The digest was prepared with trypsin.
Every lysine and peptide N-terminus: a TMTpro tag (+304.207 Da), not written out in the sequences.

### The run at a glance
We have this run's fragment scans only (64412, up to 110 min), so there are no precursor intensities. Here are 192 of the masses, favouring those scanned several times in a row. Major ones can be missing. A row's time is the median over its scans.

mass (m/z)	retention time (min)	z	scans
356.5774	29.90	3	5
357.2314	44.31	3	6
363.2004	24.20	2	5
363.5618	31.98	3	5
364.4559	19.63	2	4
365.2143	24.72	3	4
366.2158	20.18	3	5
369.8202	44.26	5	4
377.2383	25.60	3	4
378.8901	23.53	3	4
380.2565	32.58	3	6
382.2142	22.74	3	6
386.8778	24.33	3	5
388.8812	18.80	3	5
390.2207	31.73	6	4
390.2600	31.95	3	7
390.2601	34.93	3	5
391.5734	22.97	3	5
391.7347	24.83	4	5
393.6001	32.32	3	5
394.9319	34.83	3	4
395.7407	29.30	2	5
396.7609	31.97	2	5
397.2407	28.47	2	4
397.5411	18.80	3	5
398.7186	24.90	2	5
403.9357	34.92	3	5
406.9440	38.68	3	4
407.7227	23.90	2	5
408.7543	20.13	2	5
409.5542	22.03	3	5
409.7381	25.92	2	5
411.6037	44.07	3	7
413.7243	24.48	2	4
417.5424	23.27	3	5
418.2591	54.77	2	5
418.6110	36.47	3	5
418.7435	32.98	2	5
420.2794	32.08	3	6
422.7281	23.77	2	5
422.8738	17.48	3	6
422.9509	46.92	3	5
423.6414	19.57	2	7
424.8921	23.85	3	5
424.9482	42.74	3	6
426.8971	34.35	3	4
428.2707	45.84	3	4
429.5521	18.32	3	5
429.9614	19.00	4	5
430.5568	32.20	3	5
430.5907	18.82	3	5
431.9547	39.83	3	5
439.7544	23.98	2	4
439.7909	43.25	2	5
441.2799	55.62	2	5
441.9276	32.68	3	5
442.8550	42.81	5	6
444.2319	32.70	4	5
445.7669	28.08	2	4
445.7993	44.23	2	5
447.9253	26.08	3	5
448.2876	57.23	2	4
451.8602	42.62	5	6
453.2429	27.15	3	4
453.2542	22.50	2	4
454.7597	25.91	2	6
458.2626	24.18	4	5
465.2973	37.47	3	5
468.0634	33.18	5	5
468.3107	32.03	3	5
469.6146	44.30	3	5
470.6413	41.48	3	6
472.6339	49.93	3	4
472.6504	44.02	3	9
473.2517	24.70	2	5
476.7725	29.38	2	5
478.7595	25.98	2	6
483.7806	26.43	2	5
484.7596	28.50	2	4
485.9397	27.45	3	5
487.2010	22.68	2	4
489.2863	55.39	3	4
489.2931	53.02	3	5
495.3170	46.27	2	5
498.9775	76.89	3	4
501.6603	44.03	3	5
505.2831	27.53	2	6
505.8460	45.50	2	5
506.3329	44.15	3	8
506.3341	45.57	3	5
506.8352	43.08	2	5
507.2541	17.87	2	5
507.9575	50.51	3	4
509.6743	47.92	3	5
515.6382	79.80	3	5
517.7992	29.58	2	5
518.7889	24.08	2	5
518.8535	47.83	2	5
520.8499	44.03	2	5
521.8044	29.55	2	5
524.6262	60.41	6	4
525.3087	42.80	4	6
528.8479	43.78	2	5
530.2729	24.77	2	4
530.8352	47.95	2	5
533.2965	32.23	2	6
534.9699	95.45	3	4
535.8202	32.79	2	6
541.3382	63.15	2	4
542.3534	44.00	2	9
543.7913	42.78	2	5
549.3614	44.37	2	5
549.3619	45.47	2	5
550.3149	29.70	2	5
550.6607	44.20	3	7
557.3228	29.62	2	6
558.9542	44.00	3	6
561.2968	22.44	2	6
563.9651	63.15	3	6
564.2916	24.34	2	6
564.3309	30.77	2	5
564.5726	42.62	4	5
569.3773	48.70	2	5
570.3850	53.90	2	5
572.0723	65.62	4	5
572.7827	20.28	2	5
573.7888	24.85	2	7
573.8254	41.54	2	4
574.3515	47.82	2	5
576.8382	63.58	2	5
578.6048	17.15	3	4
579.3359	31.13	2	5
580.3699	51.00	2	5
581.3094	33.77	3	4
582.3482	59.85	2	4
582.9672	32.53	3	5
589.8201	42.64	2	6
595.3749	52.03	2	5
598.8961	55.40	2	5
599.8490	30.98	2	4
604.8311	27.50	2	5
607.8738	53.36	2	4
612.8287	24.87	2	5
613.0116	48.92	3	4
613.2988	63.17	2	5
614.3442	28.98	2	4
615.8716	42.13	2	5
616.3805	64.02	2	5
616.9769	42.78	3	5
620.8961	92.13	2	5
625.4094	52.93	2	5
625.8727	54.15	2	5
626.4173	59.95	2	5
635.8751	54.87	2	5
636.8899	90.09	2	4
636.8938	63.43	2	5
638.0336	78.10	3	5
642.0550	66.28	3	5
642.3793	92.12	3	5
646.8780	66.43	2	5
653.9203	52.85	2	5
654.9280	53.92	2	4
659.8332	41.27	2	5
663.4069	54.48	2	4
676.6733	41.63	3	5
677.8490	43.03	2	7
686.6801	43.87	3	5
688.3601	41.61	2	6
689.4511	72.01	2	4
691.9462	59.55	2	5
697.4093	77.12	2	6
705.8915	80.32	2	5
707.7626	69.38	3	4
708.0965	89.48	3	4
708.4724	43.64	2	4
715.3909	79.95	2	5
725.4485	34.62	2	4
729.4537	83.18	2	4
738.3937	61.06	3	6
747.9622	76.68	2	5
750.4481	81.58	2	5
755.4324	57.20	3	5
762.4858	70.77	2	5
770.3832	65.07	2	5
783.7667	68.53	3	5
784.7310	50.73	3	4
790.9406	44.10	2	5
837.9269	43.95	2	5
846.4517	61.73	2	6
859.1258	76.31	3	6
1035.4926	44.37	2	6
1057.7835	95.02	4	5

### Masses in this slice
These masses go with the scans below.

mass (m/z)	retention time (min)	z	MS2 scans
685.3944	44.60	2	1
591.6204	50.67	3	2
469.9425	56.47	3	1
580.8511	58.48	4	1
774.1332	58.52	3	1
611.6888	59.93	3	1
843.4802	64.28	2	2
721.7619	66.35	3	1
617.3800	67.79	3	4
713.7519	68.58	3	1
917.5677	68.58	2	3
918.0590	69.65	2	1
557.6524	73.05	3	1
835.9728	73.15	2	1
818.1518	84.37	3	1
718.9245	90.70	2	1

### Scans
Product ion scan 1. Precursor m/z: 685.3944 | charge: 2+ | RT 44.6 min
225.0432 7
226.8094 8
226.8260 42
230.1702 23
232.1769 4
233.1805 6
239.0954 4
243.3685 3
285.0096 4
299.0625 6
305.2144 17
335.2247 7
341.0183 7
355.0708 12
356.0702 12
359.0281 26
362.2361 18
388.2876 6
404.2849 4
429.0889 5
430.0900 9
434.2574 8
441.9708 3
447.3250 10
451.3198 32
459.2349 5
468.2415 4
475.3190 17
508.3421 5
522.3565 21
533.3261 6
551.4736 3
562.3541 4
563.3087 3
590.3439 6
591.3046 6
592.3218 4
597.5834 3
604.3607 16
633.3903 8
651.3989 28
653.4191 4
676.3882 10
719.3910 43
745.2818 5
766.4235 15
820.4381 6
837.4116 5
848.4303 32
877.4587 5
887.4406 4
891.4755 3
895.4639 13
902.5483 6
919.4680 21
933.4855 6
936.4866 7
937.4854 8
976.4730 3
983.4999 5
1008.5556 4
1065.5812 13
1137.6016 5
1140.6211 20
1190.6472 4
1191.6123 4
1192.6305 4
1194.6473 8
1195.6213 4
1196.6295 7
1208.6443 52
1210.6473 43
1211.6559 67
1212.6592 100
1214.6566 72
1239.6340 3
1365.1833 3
Possible peptides:
- GIEDEAK	confident
Assigned peaks: intact tag = 305.2144; b1 = 362.2361; a2 = 447.3250; y1 = 451.3198; b2 = 475.3190; y2 = 522.3565; b3 = 604.3607; y3-H2O = 633.3903; y3 = 651.3989; precursor-H2O 2+ = 676.3882; b4 = 719.3910; y4 = 766.4235; a5 = 820.4381; b5 = 848.4303; y5-H2O = 877.4587; a6 = 891.4755; y5 = 895.4639; b6 = 919.4680; y6 = 1008.5556

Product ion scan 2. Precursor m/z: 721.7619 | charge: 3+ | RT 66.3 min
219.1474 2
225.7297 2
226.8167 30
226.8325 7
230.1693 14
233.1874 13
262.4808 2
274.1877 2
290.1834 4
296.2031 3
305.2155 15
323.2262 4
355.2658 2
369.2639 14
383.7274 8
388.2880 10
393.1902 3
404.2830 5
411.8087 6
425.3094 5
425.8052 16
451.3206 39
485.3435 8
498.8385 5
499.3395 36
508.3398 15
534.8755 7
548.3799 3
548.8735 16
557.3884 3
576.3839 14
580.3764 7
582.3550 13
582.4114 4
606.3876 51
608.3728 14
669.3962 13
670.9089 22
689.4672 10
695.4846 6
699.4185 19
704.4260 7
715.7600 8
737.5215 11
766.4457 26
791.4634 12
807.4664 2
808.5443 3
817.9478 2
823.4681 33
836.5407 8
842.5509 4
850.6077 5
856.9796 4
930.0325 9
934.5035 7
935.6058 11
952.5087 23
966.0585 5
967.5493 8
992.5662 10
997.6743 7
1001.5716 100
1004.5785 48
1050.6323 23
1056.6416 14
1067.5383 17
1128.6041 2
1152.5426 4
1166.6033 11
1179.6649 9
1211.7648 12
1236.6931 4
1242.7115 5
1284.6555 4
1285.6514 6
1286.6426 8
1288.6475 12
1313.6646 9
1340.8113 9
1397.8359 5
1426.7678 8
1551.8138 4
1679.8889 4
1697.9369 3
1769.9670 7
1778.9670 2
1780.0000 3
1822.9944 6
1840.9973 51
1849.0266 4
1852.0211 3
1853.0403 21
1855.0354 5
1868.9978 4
Possible peptides:
- KIFVDEGPSMK	confident
Assigned peaks: intact tag = 305.2155; b1 2+ = 369.2639; y4 2+ = 383.7274; b2 2+ = 425.8052; y1 = 451.3206; b3 2+ = 499.3395; b4 2+ = 548.8735; y2 = 582.3550; b5 2+ = 606.3876; y3 = 669.3962; b6 2+ = 670.9089; b7 2+ = 699.4185; precursor-H2O 3+ = 715.7600; b1 = 737.5215; y4 = 766.4457; b9 2+ = 791.4634; y5 = 823.4681; b2 = 850.6077; b10 2+ = 856.9796; y6-H2O = 934.5035; y6 = 952.5087; b3 = 997.6743; y7 = 1067.5383; y8 = 1166.6033; b5 = 1211.7648; y9 = 1313.6646; b6 = 1340.8113; b7 = 1397.8359; y10 = 1426.7678

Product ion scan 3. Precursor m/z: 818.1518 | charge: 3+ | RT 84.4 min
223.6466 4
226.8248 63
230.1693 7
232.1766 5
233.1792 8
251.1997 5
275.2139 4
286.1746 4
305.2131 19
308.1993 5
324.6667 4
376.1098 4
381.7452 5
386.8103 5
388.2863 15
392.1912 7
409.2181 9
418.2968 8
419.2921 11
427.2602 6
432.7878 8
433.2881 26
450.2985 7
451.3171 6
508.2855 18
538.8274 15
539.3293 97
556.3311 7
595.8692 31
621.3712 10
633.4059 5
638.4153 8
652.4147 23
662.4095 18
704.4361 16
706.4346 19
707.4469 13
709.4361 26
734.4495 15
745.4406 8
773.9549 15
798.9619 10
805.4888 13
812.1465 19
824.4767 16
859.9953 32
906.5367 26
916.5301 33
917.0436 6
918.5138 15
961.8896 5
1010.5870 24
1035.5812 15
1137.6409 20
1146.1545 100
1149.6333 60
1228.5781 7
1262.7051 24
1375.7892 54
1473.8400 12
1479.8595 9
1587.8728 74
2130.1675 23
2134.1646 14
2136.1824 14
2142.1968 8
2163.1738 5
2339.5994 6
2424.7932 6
Possible peptides:
- QKPDLLNETALLVYAR	confident
Assigned peaks: internal TAL = 286.1746; intact tag = 305.2131; y3-NH3 = 392.1912; y3 = 409.2181; b2 2+ = 433.2881; y4 = 508.2855; b4 2+ = 539.3293; b5 2+ = 595.8692; y5 = 621.3712; b6 2+ = 652.4147; b7 2+ = 709.4361; y6 = 734.4495; b8 2+ = 773.9549; y7 = 805.4888; precursor-H2O 3+ = 812.1465; b9 2+ = 824.4767; b10 2+ = 859.9953; y8 = 906.5367; b11 2+ = 916.5301; y15 2+ = 1010.5870; y9 = 1035.5812; y10 = 1149.6333; y11 = 1262.7051; y12 = 1375.7892; y14 = 1587.8728

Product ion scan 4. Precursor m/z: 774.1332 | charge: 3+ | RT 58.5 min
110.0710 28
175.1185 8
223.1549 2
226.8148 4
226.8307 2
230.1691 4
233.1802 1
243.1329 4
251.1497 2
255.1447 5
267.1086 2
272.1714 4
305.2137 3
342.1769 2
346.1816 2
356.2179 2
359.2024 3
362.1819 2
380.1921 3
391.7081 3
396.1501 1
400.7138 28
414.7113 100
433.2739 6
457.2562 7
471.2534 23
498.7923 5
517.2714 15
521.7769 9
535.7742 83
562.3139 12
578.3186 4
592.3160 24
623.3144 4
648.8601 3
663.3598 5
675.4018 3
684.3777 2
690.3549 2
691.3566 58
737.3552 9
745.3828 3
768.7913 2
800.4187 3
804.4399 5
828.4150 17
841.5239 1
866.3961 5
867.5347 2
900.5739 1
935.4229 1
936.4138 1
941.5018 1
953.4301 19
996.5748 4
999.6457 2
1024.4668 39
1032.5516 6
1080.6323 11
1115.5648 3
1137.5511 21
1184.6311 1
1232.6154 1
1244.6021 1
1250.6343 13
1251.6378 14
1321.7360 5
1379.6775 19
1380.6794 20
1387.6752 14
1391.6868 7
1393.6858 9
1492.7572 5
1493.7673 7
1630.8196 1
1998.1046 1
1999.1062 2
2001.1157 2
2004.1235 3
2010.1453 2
Possible peptides:
- YKVPLDEYPKR	tentative
- YKVPLDEYKPR	doubtful
Assigned peaks (best match): y1 = 175.1185; intact tag = 305.2137; y5 2+ = 498.7923; y4 = 867.5347; b2 = 900.5739; y5 = 996.5748; b3 = 999.6457; y8 = 1321.7360
Probable co-eluting peptide: QEEHIELIASENYTSPR, 3+, precursor 774.06. Ions: y2 = 272.1714; y3 = 359.2024; b2 = 562.3139; y5 = 623.3144; b3 = 691.3566; y6 = 737.3552; b4 = 828.4150; y7 = 866.3961; b5 = 941.5018; y8 = 953.4301; y9 = 1024.4668; y10 = 1137.5511; y11 = 1250.6343; y12 = 1379.6775; y13 = 1492.7572

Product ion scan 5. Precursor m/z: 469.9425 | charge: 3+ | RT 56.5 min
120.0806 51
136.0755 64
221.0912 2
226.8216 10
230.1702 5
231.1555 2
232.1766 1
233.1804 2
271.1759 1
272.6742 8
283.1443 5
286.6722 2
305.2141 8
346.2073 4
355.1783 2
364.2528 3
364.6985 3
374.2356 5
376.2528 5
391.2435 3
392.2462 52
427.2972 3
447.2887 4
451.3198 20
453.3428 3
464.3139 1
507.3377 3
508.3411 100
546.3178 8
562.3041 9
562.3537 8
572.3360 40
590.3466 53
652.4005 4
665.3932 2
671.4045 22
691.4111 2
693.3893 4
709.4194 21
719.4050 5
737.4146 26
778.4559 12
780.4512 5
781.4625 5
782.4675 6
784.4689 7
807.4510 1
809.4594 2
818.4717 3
Possible peptides:
- SPTFYGK	confident
Assigned peaks: imm(F) = 120.0806; imm(Y) = 136.0755; internal YG = 221.0912; intact tag = 305.2141; a1 = 364.2528; b1 = 392.2462; y1 = 451.3198; y2 = 508.3411; a3 = 562.3537; b3-H2O = 572.3360; b3 = 590.3466; y3 = 671.4045; a4 = 709.4194; b4-H2O = 719.4050; b4 = 737.4146; y4 = 818.4717

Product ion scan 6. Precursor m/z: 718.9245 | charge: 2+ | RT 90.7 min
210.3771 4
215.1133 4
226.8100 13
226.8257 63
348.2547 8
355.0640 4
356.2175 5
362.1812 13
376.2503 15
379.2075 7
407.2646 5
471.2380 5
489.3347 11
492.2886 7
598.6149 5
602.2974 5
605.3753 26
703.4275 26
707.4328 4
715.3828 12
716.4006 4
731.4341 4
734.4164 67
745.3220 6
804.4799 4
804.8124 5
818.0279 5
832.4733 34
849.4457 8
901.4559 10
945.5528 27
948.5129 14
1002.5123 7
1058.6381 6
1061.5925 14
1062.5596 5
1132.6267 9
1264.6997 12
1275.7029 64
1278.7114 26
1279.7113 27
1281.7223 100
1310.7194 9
Possible peptides:
- ALVDELLFGR	confident
Assigned peaks: y2-NH3 = 215.1133; a1 = 348.2547; internal ELL = 356.2175; y3-NH3 = 362.1812; b1 = 376.2503; y3 = 379.2075; b2 = 489.3347; y4 = 492.2886; y5 = 605.3753; b4 = 703.4275; y6-H2O = 716.4006; y6 = 734.4164; a5 = 804.4799; b5 = 832.4733; y7 = 849.4457; b6 = 945.5528; y8 = 948.5129; b7 = 1058.6381; y9 = 1061.5925

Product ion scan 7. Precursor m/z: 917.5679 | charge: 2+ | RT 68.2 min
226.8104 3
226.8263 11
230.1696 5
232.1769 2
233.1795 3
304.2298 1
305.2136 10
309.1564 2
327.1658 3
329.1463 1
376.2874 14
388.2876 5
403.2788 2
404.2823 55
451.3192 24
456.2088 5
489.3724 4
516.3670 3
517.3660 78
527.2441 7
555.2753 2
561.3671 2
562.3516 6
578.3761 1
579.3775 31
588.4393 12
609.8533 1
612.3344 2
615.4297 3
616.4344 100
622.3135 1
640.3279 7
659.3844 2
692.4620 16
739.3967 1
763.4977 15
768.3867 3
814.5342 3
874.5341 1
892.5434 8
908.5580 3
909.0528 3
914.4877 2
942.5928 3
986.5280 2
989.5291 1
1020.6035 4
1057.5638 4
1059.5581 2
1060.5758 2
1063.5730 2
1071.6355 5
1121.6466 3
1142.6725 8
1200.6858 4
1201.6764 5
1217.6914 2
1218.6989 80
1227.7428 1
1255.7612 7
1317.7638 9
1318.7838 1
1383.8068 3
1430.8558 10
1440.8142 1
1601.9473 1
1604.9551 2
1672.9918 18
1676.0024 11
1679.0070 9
Possible peptides:
- VLVPTQEAIQK	confident
Assigned peaks: intact tag = 305.2136; internal PTQ-H2O = 309.1564; internal PTQ = 327.1658; internal QEA = 329.1463; a1 = 376.2874; b1 = 404.2823; y1 = 451.3192; internal PTQE = 456.2088; a2 = 489.3724; b2 = 517.3660; internal PTQEA = 527.2441; y2-H2O = 561.3671; y2-NH3 = 562.3516; y2 = 579.3775; a3 = 588.4393; y8 2+ = 609.8533; b3 = 616.4344; internal PTQEAI = 640.3279; y9 2+ = 659.3844; y3 = 692.4620; y4 = 763.4977; b5 = 814.5342; y5-H2O = 874.5341; y5 = 892.5434; precursor-H2O 2+ = 908.5580; precursor-NH3 2+ = 909.0528; b6 = 942.5928; y6 = 1020.6035; b7 = 1071.6355; y7 = 1121.6466; b8 = 1142.6725; y8-H2O = 1200.6858; y8-NH3 = 1201.6764; y8 = 1218.6989; b9 = 1255.7612; y9 = 1317.7638; b10 = 1383.8068; y10 = 1430.8558

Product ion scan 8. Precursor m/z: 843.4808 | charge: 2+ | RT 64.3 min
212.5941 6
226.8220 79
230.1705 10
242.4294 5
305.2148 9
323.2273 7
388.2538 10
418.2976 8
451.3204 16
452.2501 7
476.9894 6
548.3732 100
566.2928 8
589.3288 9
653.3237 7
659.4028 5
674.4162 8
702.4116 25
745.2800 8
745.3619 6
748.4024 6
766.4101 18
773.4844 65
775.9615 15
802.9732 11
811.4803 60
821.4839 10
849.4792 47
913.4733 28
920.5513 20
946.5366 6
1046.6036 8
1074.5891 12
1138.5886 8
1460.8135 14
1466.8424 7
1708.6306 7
Possible peptides:
- M[Oxidation]NSLFPQPK	confident
Assigned peaks: intact tag = 305.2148; y1 = 451.3204; b1 = 452.2501; y2 = 548.3732; b2 = 566.2928; b3-CH4SO = 589.3288; b3 = 653.3237; y3-NH3 = 659.4028; b4-CH4SO = 702.4116; b4-H2O = 748.4024; b4 = 766.4101; y4 = 773.4844; precursor-CH4SO 2+ = 811.4803; b5-CH4SO = 849.4792; b5 = 913.4733; y5 = 920.5513; b6-CH4SO = 946.5366; b7-CH4SO = 1074.5891; b7 = 1138.5886

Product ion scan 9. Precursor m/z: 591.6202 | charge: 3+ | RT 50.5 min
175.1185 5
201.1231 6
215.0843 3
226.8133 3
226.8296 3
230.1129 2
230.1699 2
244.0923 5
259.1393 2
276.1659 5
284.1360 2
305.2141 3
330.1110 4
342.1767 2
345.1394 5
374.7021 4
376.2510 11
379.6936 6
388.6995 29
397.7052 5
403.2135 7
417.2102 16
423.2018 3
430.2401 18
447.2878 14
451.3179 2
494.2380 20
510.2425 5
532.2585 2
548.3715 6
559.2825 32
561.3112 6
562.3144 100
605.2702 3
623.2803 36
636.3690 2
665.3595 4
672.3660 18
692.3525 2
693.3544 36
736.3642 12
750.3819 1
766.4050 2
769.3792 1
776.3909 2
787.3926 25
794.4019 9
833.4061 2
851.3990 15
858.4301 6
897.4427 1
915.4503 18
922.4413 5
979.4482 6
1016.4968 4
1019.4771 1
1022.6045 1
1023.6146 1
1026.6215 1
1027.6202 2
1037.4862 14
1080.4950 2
Possible peptides:
- AADMTGADIEAM[Oxidation]TR	confident
Assigned peaks: y1 = 175.1185; internal TGA = 230.1129; internal GAD = 244.0923; y2-NH3 = 259.1393; y2 = 276.1659; intact tag = 305.2141; internal TGAD = 345.1394; b1 = 376.2510; y3 = 423.2018; y4-CH4SO = 430.2401; b2 = 447.2878; y4 = 494.2380; y5-CH4SO = 559.2825; b3 = 562.3144; y5-H2O = 605.2702; y5 = 623.2803; a4 = 665.3595; y6-CH4SO = 672.3660; b4 = 693.3544; y6 = 736.3642; a5 = 766.4050; b5-H2O = 776.3909; y7-CH4SO = 787.3926; b5 = 794.4019; b6-H2O = 833.4061; y7 = 851.3990; y8-CH4SO = 858.4301; y9-CH4SO = 915.4503; y9 = 979.4482; y10-CH4SO = 1016.4968; b8-H2O = 1019.4771; b8 = 1037.4862; y10 = 1080.4950

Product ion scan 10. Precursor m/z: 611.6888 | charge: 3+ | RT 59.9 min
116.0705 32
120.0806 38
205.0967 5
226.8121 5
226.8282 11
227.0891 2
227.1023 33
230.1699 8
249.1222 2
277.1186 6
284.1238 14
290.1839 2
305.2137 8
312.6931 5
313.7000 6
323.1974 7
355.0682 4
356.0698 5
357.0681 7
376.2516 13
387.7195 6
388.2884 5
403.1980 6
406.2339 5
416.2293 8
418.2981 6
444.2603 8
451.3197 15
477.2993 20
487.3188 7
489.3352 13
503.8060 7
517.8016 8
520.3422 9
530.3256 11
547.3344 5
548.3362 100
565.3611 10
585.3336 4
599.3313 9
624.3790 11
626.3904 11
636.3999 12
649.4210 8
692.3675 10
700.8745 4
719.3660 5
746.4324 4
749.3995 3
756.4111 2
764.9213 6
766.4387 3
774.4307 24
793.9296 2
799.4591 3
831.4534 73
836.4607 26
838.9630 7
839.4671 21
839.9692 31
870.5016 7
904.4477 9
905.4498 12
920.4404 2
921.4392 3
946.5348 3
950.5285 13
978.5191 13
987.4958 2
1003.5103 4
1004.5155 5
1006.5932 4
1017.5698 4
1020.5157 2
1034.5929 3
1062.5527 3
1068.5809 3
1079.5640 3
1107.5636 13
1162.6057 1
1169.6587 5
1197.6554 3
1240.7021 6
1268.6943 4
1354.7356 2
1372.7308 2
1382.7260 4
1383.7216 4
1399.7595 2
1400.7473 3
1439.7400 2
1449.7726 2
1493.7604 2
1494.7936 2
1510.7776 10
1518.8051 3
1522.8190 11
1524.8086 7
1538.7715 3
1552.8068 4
Possible peptides:
- RPLSEFYANK	confident
Assigned peaks: imm(F) = 120.0806; intact tag = 305.2137; b5 2+ = 444.2603; y1 = 451.3197; b6 2+ = 517.8016; y2-NH3 = 548.3362; y2 = 565.3611; b7 2+ = 599.3313; y3 = 636.3999; y4 = 799.4591; b5-NH3 = 870.5016; y5 = 946.5348; a6 = 1006.5932; b6-NH3 = 1017.5698; b6 = 1034.5929; y7 = 1162.6057; a7 = 1169.6587; b7 = 1197.6554; a8 = 1240.7021; b8 = 1268.6943; y9-H2O = 1354.7356; y9 = 1372.7308; b9 = 1382.7260; b9 M+1 = 1383.7216
Probable co-eluting peptide: ATAPEGFEP, 2+, precursor 611.82. Ions: y1 = 116.0705; b2 = 477.2993; b5 = 774.4307; b6 = 831.4534; b7 = 978.5191; b8 = 1107.5636

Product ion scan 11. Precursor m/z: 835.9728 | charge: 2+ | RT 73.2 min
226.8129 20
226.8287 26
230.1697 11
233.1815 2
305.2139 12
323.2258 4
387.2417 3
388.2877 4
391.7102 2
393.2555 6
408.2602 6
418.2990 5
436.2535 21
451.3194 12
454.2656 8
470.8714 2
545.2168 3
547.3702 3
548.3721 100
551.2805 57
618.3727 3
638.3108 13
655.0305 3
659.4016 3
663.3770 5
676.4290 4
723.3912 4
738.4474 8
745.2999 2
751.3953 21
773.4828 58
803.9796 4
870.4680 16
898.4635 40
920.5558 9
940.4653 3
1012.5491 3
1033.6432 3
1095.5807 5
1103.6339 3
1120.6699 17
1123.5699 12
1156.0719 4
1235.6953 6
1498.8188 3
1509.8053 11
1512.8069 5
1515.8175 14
Compared with scan 8, this peptide measures about 15.02 Da lighter. Recurring here: that scan's y1, y2, y4 and y5. Shifted by that mass: scan 8's b2 to 551.2805, b3 to 638.3108, b4 to 751.3953, b5 to 898.4635, b7 to 1123.5699.
Possible peptides:
- MN[Deamidated]SLFPQPK	confident
Assigned peaks: intact tag = 305.2139; y4 2+ = 387.2417; a1 = 408.2602; b1 = 436.2535; y1 = 451.3194; y2 = 548.3721; b2 = 551.2805; b3 = 638.3108; y3-NH3 = 659.4016; y3 = 676.4290; b4 = 751.3953; y4 = 773.4828; a5 = 870.4680; b5 = 898.4635; y5 = 920.5558; y6 = 1033.6432; a7 = 1095.5807; y7-NH3 = 1103.6339; y7 = 1120.6699; b7 = 1123.5699; y8 = 1235.6953

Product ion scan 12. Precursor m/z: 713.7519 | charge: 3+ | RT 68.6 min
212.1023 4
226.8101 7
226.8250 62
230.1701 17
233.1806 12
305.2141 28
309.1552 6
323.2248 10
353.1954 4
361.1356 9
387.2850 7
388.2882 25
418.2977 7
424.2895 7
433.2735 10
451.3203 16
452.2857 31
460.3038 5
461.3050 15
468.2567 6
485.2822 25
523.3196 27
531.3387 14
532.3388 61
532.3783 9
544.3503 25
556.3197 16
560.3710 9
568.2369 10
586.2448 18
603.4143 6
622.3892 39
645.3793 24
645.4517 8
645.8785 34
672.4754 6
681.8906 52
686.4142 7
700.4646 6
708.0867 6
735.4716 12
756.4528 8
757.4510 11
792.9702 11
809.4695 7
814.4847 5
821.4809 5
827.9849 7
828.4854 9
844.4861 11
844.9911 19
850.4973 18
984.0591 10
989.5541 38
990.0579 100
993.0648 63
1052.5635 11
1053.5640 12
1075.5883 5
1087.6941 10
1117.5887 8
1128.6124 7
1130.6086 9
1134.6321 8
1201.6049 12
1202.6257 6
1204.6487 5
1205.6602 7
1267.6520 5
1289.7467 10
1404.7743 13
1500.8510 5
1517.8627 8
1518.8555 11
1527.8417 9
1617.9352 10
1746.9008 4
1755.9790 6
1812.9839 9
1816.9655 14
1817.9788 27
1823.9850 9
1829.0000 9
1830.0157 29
Possible peptides:
- FAVIDSDVKAPNVR	confident
Assigned peaks: intact tag = 305.2141; a1 = 424.2895; b1 = 452.2857; y4-NH3 = 468.2567; y4 = 485.2822; b2 = 523.3196; y7 2+ = 544.3503; y5 = 556.3197; internal VKA = 603.4143; b3 = 622.3892; y9 2+ = 645.3793; y9 2+ M+1 = 645.8785; internal VKAP = 700.4646; b4 = 735.4716; b10 2+ = 827.9849; b10 2+ M+1 = 828.4854; y13 2+ = 844.4861; y13 2+ M+1 = 844.9911; b5 = 850.4973; b7 = 1052.5635; b7 M+1 = 1053.5640; y7 = 1087.6941; y9 = 1289.7467; y10 = 1404.7743; y11 = 1517.8627; y11 M+1 = 1518.8555

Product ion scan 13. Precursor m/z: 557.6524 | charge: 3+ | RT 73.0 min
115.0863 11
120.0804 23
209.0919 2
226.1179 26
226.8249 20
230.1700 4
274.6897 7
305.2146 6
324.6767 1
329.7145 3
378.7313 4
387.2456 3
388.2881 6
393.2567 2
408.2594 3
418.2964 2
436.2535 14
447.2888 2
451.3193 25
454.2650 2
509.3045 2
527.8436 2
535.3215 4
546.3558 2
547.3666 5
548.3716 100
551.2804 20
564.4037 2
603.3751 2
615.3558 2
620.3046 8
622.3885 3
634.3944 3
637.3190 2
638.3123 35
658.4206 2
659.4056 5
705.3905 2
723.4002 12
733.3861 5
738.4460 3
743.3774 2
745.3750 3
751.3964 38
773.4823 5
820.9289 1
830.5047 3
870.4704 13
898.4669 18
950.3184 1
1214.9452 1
Same neutral mass as scan 11, in a different charge state and at about the same time. Shared peaks include scan 11's b2, b3, b4, b5, y1, y2, y4 and y4 2+.
Possible peptides:
- MN[Deamidated]SLFPQPK	confident
Assigned peaks: imm(F) = 120.0804; internal PQ = 226.1179; y2 2+ = 274.6897; intact tag = 305.2146; y4-NH3 2+ = 378.7313; y4 2+ = 387.2456; a1 = 408.2594; b1 = 436.2535; y1 = 451.3193; y2 = 548.3716; b2 = 551.2804; b3-H2O = 620.3046; b3 = 638.3123; y3-H2O = 658.4206; y3-NH3 = 659.4056; a4 = 723.4002; b4-H2O = 733.3861; b4 = 751.3964; y4 = 773.4823; a5 = 870.4704; b5 = 898.4669

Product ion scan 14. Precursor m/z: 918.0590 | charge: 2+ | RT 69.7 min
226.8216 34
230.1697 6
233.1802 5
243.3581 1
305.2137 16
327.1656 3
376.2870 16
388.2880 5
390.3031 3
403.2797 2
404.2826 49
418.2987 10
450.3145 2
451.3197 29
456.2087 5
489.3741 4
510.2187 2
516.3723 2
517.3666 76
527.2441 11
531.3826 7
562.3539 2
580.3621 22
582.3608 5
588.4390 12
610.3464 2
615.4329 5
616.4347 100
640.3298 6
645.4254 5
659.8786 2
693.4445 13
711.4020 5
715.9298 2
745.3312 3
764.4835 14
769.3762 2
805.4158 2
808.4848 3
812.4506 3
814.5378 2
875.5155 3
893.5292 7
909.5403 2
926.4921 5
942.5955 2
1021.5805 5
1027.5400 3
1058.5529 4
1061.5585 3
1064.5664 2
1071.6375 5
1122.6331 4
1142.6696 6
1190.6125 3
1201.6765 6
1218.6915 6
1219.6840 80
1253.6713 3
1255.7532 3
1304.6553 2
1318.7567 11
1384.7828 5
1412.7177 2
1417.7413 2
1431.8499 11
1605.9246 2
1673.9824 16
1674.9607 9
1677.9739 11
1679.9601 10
Against scan 7, this peptide measures about 0.98 Da heavier. Shared peaks include scan 7's b2, b3, b5, b6, b7, b8, b9 and y1. Moved by the same mass: scan 7's y2 to 580.3621, y3 to 693.4445, y4 to 764.4835, y5 to 893.5292, y6 to 1021.5805.
Possible peptides:
- VLVPTQEAIQ[Deamidated]K	confident
Assigned peaks: intact tag = 305.2137; internal PTQ = 327.1656; a1 = 376.2870; b1 = 404.2826; y1 = 451.3197; internal PTQE = 456.2087; a2 = 489.3741; b2 = 517.3666; internal PTQEA = 527.2441; y2-H2O = 562.3539; y2 = 580.3621; a3 = 588.4390; y8 2+ = 610.3464; b3 = 616.4347; internal PTQEAI = 640.3298; y9 2+ = 659.8786; y3 = 693.4445; y4 = 764.4835; b5 = 814.5378; y5-H2O = 875.5155; y5 = 893.5292; precursor-NH3 2+ = 909.5403; b6 = 942.5955; y6 = 1021.5805; b7 = 1071.6375; y7 = 1122.6331; b8 = 1142.6696; y8-H2O = 1201.6765; y8 = 1219.6840; b9 = 1255.7532; y9 = 1318.7567; y10 = 1431.8499

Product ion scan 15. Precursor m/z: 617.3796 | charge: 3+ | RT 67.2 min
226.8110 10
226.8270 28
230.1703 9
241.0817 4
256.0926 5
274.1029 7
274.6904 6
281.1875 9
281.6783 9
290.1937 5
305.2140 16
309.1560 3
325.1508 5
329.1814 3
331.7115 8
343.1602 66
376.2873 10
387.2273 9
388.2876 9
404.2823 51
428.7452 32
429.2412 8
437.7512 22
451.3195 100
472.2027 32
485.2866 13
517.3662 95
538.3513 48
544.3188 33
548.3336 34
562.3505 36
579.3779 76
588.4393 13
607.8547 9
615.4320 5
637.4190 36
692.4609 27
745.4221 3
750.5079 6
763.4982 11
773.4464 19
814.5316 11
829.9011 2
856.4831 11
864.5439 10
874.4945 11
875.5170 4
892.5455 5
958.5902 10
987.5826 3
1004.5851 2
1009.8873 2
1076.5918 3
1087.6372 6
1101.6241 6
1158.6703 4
Against scan 7, the neutral mass is about 16.00 Da heavier. The peaks in common include scan 7's b1, b2, y1, y2, y3, y4 and y5. Moved by the same mass: scan 7's b6 to 958.5902, b7 to 1087.6372, b8 to 1158.6703.
Possible peptides:
- VLVP[Oxidation]TQEAIQK	tentative
Assigned peaks: y2-NH3 2+ = 281.6783; y2 2+ = 290.1937; intact tag = 305.2140; internal P[Oxidation]TQ-H2O = 325.1508; internal P[Oxidation]TQ = 343.1602; a1 = 376.2873; b1 = 404.2823; y1 = 451.3195; internal P[Oxidation]TQE = 472.2027; b2 = 517.3662; y2-NH3 = 562.3505; y2 = 579.3779; a3 = 588.4393; y3 = 692.4609; y4 = 763.4982; y5-NH3 = 875.5170; y5 = 892.5455; b6 = 958.5902; b7 = 1087.6372; b8 = 1158.6703

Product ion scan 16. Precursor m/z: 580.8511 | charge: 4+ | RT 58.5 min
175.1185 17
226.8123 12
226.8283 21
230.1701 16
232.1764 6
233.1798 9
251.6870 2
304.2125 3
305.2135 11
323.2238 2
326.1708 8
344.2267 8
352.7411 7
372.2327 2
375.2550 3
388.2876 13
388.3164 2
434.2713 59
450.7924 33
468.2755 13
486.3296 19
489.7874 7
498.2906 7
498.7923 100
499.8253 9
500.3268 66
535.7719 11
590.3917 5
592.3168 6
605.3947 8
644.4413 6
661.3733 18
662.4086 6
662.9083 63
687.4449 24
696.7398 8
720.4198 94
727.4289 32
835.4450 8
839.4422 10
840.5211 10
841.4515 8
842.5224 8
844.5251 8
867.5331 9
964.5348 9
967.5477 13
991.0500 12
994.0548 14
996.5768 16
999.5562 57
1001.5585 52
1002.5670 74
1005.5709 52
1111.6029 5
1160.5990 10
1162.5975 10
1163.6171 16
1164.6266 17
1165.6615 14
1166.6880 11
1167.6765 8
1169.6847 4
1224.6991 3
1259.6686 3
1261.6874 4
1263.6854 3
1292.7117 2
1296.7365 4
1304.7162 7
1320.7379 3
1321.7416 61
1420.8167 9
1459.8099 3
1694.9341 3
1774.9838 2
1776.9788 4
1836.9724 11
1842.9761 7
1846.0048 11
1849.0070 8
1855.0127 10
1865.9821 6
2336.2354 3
Possible peptides:
- YKVPLDEYPKR	confident
Assigned peaks: y1 = 175.1185; y2 2+ = 304.2125; intact tag = 305.2135; internal PLD = 326.1708; y3-NH3 2+ = 344.2267; y3 2+ = 352.7411; y4 2+ = 434.2713; b2 2+ = 450.7924; b1 = 468.2755; y5-H2O 2+ = 489.7874; y5 2+ = 498.7923; b3 2+ = 500.3268; y2-NH3 = 590.3917; b5 2+ = 605.3947; y8 2+ = 661.3733; b6 2+ = 662.9083; y3-NH3 = 687.4449; b7 2+ = 727.4289; y4 = 867.5331; y5 = 996.5768; y6 = 1111.6029; y8-NH3 = 1304.7162; y8 = 1321.7416; y9 = 1420.8167

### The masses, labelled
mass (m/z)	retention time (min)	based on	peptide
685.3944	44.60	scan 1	GIEDEAK
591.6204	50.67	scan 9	AADMTGADIEAM[Oxidation]TR
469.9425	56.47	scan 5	SPTFYGK
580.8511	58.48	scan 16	YKVPLDEYPKR
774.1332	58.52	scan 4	YKVPLDEYPKR (uncertain)
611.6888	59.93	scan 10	RPLSEFYANK
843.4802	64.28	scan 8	M[Oxidation]NSLFPQPK
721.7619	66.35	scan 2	KIFVDEGPSMK
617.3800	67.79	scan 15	VLVP[Oxidation]TQEAIQK (uncertain)
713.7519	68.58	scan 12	FAVIDSDVKAPNVR
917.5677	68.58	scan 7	VLVPTQEAIQK
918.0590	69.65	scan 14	VLVPTQEAIQ[Deamidated]K
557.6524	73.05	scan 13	MN[Deamidated]SLFPQPK
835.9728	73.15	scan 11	MN[Deamidated]SLFPQPK
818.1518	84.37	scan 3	QKPDLLNETALLVYAR
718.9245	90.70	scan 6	ALVDELLFGR